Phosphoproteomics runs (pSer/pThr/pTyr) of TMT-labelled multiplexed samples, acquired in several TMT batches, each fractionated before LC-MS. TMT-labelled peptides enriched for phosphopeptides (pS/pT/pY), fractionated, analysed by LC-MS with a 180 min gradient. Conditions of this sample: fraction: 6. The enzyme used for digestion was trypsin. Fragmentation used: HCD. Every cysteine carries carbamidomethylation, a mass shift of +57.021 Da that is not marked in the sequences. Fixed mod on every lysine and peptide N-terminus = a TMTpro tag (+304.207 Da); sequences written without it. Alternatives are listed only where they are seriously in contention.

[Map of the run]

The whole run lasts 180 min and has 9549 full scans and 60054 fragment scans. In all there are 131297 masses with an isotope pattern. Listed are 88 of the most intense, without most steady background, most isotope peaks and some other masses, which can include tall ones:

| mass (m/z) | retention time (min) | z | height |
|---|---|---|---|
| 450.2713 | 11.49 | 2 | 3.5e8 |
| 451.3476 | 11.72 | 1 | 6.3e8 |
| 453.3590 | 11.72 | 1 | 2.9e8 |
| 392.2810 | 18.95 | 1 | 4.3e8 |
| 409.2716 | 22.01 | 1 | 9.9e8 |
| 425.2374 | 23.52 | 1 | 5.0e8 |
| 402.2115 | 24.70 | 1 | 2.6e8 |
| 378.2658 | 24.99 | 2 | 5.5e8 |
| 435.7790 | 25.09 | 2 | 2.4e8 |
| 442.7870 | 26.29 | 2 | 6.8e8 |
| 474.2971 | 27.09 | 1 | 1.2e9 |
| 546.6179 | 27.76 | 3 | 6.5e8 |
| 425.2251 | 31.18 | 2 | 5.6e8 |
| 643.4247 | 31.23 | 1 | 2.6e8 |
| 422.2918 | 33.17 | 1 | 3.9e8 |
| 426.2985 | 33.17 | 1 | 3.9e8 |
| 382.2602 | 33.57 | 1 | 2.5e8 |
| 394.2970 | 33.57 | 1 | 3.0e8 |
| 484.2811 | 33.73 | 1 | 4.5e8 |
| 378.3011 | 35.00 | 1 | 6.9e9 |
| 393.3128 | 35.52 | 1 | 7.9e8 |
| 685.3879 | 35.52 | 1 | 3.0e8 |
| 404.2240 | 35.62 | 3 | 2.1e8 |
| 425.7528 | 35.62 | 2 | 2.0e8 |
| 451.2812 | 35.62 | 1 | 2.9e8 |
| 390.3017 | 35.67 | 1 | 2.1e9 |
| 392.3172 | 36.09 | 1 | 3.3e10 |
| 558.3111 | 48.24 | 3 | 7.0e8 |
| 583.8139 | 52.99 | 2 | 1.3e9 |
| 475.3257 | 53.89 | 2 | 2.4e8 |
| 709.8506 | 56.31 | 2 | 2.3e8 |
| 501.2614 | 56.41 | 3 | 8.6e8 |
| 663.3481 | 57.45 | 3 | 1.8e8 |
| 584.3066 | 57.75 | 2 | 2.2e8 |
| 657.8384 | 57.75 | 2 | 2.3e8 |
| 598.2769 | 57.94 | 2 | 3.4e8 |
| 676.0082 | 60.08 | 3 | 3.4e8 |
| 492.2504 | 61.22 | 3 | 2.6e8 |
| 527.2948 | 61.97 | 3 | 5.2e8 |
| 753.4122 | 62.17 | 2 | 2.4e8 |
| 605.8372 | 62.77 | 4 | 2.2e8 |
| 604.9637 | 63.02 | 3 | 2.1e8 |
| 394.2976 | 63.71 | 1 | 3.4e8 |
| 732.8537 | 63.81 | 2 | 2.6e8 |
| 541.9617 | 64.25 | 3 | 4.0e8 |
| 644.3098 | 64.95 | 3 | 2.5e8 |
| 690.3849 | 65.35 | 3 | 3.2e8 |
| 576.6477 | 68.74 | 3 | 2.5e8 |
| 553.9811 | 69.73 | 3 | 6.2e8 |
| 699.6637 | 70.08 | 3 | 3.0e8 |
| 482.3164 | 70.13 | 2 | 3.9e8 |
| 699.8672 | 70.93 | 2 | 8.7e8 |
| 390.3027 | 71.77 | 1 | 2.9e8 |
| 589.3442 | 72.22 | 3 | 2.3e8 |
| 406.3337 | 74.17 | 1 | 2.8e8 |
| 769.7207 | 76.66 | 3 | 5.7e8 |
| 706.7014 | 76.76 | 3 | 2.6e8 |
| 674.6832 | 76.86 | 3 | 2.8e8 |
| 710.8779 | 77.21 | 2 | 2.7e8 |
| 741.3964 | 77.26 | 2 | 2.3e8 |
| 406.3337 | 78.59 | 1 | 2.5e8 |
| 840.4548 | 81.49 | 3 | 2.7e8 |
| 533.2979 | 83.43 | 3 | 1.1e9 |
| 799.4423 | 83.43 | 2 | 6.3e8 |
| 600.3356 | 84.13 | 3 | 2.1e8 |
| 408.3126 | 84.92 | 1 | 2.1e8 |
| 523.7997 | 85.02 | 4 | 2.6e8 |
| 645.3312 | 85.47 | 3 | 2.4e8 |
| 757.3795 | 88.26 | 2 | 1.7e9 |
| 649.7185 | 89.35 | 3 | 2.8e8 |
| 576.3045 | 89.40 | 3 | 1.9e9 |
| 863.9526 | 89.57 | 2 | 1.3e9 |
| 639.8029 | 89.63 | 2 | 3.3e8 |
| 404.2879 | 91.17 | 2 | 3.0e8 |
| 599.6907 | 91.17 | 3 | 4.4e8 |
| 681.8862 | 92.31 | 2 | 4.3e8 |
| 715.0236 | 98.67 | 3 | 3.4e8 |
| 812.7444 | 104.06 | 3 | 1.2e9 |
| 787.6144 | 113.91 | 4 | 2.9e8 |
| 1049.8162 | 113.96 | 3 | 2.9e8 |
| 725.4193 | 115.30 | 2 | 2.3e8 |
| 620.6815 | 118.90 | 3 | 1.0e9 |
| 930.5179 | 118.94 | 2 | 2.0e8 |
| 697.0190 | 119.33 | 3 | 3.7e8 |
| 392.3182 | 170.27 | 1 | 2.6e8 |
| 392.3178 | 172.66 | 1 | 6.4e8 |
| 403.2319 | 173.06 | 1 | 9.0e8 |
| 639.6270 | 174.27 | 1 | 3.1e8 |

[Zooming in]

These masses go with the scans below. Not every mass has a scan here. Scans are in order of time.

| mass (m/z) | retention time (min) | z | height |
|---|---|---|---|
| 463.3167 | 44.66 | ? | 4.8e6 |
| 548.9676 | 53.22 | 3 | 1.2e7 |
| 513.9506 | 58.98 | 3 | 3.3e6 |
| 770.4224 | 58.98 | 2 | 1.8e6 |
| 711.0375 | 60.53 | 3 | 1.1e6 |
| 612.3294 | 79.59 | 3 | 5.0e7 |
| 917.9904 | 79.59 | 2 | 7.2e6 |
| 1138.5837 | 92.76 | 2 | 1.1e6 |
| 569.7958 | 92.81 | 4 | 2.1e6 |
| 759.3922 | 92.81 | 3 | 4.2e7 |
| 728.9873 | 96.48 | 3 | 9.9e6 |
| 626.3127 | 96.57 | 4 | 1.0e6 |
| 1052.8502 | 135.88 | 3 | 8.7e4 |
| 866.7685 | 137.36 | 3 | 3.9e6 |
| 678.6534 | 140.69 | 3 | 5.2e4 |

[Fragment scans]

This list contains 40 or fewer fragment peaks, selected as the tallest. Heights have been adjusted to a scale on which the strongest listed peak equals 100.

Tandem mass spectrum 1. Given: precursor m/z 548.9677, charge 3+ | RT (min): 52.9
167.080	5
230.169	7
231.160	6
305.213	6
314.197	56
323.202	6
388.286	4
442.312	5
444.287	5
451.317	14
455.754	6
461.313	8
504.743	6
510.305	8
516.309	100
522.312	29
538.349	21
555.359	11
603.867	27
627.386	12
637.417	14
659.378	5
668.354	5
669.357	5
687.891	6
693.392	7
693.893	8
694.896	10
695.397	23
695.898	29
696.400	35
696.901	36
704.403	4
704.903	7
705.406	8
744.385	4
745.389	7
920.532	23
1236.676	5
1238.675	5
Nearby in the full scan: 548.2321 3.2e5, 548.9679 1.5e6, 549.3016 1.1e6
Fragment annotation: 231.160 b1(2+) | 305.213 intact tag | 314.197 b3-H3PO4(2+) | 451.317 y1 | 455.754 b6-H3PO4(2+) | 461.313 b1 | 504.743 b6(2+) | 516.309 prec-H3PO4(3+) | 538.349 y2 | 627.386 b3-H3PO4 | 637.417 y3 | 920.532 y6
Proposed peptide: RPS[Phospho]PGEVSK
P(correct): 99%
Alternatives: nothing close

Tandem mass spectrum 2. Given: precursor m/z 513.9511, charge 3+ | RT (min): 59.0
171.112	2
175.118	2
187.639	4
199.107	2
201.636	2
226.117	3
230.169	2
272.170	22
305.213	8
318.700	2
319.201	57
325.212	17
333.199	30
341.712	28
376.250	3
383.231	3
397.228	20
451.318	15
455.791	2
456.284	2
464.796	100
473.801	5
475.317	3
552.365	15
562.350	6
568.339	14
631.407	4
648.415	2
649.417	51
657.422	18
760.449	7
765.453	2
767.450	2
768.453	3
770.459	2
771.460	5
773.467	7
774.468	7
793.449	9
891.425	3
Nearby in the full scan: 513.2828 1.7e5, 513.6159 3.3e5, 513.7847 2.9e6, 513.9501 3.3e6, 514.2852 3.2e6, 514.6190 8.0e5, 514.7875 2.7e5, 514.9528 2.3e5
Fragment annotation: 305.213 intact tag | 325.212 y3(2+) | 451.318 y1 | 552.365 y2 | 568.339 b3-H3PO4 | 631.407 y3-H2O | 649.417 y3 | 760.449 y4-NH3 | 793.449 b5-H3PO4 | 891.425 b5
Proposed peptide: PPS[Phospho]PQPTK
P(correct): 99%
Alternatives: nothing close

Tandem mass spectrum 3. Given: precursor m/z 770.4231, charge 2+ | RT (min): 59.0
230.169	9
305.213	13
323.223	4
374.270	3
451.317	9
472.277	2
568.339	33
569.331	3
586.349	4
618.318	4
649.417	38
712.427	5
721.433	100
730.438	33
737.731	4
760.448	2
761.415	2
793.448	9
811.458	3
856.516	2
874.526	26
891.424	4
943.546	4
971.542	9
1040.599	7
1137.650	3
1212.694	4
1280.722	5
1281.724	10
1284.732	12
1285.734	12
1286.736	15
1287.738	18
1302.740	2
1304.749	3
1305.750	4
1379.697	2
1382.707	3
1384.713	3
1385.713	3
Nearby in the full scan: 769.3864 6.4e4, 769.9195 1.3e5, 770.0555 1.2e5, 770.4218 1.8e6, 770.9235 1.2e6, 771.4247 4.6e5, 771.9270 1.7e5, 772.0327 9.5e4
The same neutral mass as scan 2, in a different charge state and at about the same time. Recurring here: that scan's b5, y1 and y3.
Fragment annotation: 305.213 intact tag | 374.270 a1 | 451.317 y1 | 472.277 y6-H3PO4(2+) | 568.339 b3-H3PO4 | 649.417 y3 | 721.433 prec-H3PO4(2+) | 760.448 y4-NH3 | 761.415 prec-H2O(2+) | 793.448 b5-H3PO4 | 856.516 y5-H2O | 874.526 y5 | 891.424 b5 | 943.546 y6-H3PO4 | 1040.599 y7-H3PO4
Proposed peptide: PPS[Phospho]PQPTK
P(correct): 99%
Alternatives: nothing close

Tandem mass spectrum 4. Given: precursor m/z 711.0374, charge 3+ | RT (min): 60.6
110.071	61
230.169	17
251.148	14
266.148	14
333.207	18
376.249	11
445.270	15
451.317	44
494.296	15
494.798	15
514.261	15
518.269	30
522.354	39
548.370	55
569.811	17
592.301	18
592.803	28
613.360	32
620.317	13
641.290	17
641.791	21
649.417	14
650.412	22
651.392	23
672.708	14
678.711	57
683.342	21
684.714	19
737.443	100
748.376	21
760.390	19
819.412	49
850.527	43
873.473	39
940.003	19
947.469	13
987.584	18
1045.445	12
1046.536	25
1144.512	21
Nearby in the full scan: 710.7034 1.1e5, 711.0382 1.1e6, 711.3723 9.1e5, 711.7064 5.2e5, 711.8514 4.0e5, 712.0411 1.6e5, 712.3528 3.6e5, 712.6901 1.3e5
Fragment annotation: 110.071 Imm-H | 251.148 int. HL | 451.317 y1 | 494.296 y6(2+) | 494.798 y6(2+) M+1 | 522.354 y2 | 592.301 b8-H3PO4(2+) | 641.290 b8(2+) | 641.791 b8(2+) M+1 | 650.412 y3 | 737.443 y4 | 850.527 y5 | 947.469 b6-H3PO4 | 987.584 y6 | 1045.445 b6 | 1046.536 b7-H3PO4 | 1144.512 b7
Proposed peptide: TS[Phospho]TQENVHLSQAK
P(correct): 55%
Alternatives: T[Phospho]STQENVHLSQAK [25%]; TST[Phospho]QENVHLSQAK [15%]

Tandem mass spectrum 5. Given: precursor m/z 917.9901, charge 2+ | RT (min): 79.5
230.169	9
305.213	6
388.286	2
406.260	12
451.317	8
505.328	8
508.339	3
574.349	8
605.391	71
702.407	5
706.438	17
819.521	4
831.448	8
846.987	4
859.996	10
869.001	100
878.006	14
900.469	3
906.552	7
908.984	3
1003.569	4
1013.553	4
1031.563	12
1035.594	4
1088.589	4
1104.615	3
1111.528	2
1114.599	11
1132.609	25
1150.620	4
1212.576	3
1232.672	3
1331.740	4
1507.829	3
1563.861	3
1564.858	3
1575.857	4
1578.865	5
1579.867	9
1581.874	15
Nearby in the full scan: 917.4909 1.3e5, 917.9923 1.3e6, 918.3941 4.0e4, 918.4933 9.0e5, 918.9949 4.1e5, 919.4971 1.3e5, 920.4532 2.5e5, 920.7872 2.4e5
Fragment annotation: 305.213 intact tag | 406.260 b1 | 451.317 y1 | 505.328 b2 | 508.339 y2 | 574.349 b3-H3PO4 | 605.391 y3 | 702.407 b4-H3PO4 | 706.438 y4 | 819.521 y5 | 831.448 b5-H3PO4 | 869.001 prec-H3PO4(2+) | 906.552 y6 | 908.984 prec-H2O(2+) | 1031.563 b7-H3PO4 | 1035.594 y7 | 1111.528 b7-H2O | 1132.609 b8-H3PO4 | 1212.576 b8-H2O | 1232.672 y9-H3PO4 | 1331.740 y10-H3PO4
Proposed peptide: TVS[Phospho]QESLTPGK
P(correct): 98%
Alternatives: nothing close

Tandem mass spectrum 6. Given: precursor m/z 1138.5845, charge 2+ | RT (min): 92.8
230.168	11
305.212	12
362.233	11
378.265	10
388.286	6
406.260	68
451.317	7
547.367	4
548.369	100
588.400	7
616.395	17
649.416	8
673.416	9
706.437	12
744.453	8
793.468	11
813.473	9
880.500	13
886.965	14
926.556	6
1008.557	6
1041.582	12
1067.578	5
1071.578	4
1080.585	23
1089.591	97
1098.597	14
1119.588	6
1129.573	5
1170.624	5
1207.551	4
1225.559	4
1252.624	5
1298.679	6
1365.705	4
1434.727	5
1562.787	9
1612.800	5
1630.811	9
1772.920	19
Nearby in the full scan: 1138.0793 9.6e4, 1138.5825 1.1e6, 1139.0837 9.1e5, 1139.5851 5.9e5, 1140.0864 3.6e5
Fragment annotation: 305.212 intact tag | 378.265 a1 | 406.260 b1 | 451.317 y1 | 548.369 y2 | 588.400 a3 | 616.395 b3 | 649.416 y3 | 673.416 b4 | 706.437 y4 | 744.453 b5 | 793.468 y5 | 813.473 b6-H3PO4 | 880.500 y6 | 886.965 y15-H3PO4(2+) | 926.556 b7-H3PO4 | 1008.557 y7 | 1041.582 b8-H3PO4 | 1089.591 prec-H3PO4(2+) | 1119.588 y8-H2O | 1129.573 prec-H2O(2+) | 1170.624 b9-H3PO4 | 1252.624 y9 | 1298.679 b10-H3PO4 | 1365.705 y10 | 1434.727 y11-H3PO4 | 1562.787 y13-H3PO4 | 1630.811 b14-H3PO4 | 1772.920 y15-H3PO4
Proposed peptide: TPLGAS[Phospho]LDEQSSGTPK
P(correct): 99%
Alternatives: nothing close

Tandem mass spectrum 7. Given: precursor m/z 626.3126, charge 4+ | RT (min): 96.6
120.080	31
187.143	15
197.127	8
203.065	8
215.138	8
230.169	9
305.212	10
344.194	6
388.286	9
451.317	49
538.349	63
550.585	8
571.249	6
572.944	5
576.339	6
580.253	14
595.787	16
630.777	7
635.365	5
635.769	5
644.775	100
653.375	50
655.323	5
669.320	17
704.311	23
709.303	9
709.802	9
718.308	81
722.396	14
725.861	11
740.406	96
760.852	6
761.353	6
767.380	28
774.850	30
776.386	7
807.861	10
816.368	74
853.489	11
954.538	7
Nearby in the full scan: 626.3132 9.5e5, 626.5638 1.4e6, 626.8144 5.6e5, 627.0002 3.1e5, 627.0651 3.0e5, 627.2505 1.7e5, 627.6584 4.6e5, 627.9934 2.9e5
Fragment annotation: 120.080 Imm-F | 187.143 int. LT-CO | 197.127 int. LT-H2O | 203.065 int. DS | 215.138 int. LT | 305.212 intact tag | 451.317 y1 | 538.349 y2 | 571.249 b7-H2O(2+) | 576.339 b2 | 580.253 b7(2+) | 595.787 b8-H3PO4(2+) | 635.365 y3-H2O | 635.769 b8-H2O(2+) | 644.775 b8(2+) | 653.375 y3 | 669.320 b9-H3PO4(2+) | 709.303 b9-H2O(2+) | 709.802 b9-H2O(2+) M+1 | 718.308 b9(2+) | 722.396 y4-H2O | 725.861 b10-H3PO4(2+) | 740.406 y4 | 774.850 b10(2+) | 776.386 b11-H3PO4(2+) | 816.368 b11-H2O(2+) | 853.489 y5 | 954.538 y6
Proposed peptide: RDSQS[Phospho]SNEFLTISDSK
P(correct): 40%
Alternatives: RDSQSS[Phospho]NEFLTISDSK [40%]; RDS[Phospho]QSSNEFLTISDSK [15%]

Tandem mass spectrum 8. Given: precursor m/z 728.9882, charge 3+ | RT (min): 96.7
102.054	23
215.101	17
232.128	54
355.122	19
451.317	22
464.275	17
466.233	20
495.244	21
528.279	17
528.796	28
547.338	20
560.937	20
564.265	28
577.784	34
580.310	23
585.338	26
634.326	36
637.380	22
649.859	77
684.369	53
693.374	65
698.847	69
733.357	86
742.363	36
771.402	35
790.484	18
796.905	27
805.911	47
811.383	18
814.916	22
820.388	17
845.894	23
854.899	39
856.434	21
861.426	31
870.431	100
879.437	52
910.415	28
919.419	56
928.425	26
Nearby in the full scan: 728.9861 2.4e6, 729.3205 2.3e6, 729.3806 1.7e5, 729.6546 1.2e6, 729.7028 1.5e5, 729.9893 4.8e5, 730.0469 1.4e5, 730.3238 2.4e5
Fragment annotation: 102.054 Imm-E | 215.101 y2-NH3 | 232.128 y2 | 464.275 b5-H3PO4(2+) | 528.796 b6-H3PO4(2+) | 577.784 b6(2+) | 585.338 b7-H3PO4(2+) | 634.326 b7(2+) | 649.859 b8-H3PO4(2+) | 693.374 b9-H3PO4(2+) | 698.847 b8(2+) | 733.357 b9-H2O(2+) | 742.363 b9(2+) | 790.484 b4-H3PO4 | 820.388 b11-H3PO4(2+) | 928.425 b13-H3PO4(2+)
Proposed peptide: FRIS[Phospho]HELESSS[Phospho]SEVN
P(correct): 60%
Alternatives: FRIS[Phospho]HELESS[Phospho]SSEVN [30%]

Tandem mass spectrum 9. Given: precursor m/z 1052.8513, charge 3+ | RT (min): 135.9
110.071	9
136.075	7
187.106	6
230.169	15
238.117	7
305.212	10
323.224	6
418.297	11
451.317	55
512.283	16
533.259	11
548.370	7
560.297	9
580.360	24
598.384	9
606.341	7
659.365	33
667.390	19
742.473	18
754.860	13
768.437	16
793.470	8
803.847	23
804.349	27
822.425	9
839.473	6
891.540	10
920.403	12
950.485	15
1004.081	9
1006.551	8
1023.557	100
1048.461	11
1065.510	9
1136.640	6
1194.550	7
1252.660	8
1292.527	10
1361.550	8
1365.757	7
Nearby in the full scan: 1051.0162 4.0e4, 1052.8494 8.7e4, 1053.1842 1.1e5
Fragment annotation: 136.075 Imm-Y | 187.106 int. SV | 305.212 intact tag | 451.317 y1 | 512.283 y7(2+) | 560.297 b3-H3PO4 | 580.360 y2 | 659.365 b4-H3PO4 | 667.390 y3 | 768.437 y4 | 822.425 b5-H3PO4 | 839.473 y5 | 920.403 b5 | 950.485 b6-H3PO4 | 1023.557 y7 | 1048.461 b6 | 1065.510 b7-H3PO4 | 1136.640 y8 | 1194.550 b8-H3PO4 | 1292.527 b8 | 1361.550 b9-H2O
Proposed peptide: DAS[Phospho]VYQDESNLSVLDIPSATSEK
P(correct): 95%
Alternatives: nothing close

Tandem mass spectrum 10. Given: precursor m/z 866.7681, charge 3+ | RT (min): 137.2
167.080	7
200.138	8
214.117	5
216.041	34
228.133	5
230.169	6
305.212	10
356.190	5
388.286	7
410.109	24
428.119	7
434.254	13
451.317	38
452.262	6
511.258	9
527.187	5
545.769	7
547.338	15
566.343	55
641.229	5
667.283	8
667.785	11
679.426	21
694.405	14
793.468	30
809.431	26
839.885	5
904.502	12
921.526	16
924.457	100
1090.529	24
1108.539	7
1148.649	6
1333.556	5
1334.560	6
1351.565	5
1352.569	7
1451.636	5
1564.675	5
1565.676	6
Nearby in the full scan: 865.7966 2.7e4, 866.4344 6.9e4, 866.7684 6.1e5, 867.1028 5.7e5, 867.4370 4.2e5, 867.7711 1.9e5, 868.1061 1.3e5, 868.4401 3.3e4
Fragment annotation: 200.138 int. NI-CO | 214.117 int. VN | 216.041 Imm-Y(ph) | 228.133 int. NI | 305.212 intact tag | 356.190 int. NIQ | 410.109 int. PSY[Phospho]-H2O | 428.119 int. PSY[Phospho] | 434.254 b1 | 451.317 y1 | 452.262 y5-H2O(2+) | 527.187 int. PSY[Phospho]V | 547.338 b2 | 566.343 y2 | 641.229 int. PSY[Phospho]VN | 679.426 y3 | 694.405 b3 | 793.468 y4 | 809.431 b4 | 904.502 y5-NH3 | 921.526 y5 | 924.457 b5 | 1090.529 b7-H2O | 1108.539 b7 | 1148.649 y7 | 1333.556 b8-H2O | 1334.560 b8-H2O M+1 | 1351.565 b8 | 1352.569 b8 M+1 | 1564.675 b10 | 1565.676 b10 M+1
Proposed peptide: ELFDDPSY[Phospho]VNIQNLDK
P(correct): 65%
Alternatives: ELFDDPS[Phospho]YVNIQNLDK [35%]

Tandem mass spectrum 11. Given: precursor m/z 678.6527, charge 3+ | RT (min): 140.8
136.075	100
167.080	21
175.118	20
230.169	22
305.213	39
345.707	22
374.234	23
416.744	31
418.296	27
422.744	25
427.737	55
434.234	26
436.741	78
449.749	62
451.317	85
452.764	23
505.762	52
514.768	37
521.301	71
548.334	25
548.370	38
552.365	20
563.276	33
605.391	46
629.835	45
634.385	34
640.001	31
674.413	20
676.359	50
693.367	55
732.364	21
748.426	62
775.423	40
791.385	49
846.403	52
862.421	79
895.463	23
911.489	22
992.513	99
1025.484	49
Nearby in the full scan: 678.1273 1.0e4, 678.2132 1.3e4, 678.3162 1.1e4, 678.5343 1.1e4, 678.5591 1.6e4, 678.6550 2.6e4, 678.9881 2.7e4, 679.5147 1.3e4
Fragment annotation: 136.075 Imm-Y | 175.118 y1 | 305.213 intact tag | 434.234 y4 | 521.301 b2-H3PO4 | 563.276 y5 | 634.385 b3-H3PO4 | 676.359 y6 | 732.364 b3 | 748.426 b4-H3PO4 | 791.385 y7 | 846.403 b4 | 862.421 y8 | 911.489 b5-H3PO4 | 1025.484 y9
Proposed peptide: S[Phospho]FLNYYADLETSAR
P(correct): 99%
Alternatives: nothing close

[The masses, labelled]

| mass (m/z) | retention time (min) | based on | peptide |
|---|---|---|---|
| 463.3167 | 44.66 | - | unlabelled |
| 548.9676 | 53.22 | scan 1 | RPS[Phospho]PGEVSK |
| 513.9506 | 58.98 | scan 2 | PPS[Phospho]PQPTK |
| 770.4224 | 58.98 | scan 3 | PPS[Phospho]PQPTK |
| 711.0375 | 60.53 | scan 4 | TS[Phospho]TQENVHLSQAK (site uncertain) |
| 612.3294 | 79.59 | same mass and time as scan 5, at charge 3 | TVS[Phospho]QESLTPGK |
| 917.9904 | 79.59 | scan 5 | TVS[Phospho]QESLTPGK |
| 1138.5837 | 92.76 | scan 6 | TPLGAS[Phospho]LDEQSSGTPK |
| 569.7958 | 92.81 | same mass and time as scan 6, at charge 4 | TPLGAS[Phospho]LDEQSSGTPK |
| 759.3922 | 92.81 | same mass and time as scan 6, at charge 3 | TPLGAS[Phospho]LDEQSSGTPK |
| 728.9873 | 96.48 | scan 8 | FRIS[Phospho]HELESSS[Phospho]SEVN (site uncertain) |
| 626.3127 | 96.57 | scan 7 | RDSQS[Phospho]SNEFLTISDSK (site uncertain) |
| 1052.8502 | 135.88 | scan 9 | DAS[Phospho]VYQDESNLSVLDIPSATSEK |
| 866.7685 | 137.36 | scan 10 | ELFDDPSY[Phospho]VNIQNLDK (site uncertain) |
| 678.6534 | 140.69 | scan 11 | S[Phospho]FLNYYADLETSAR |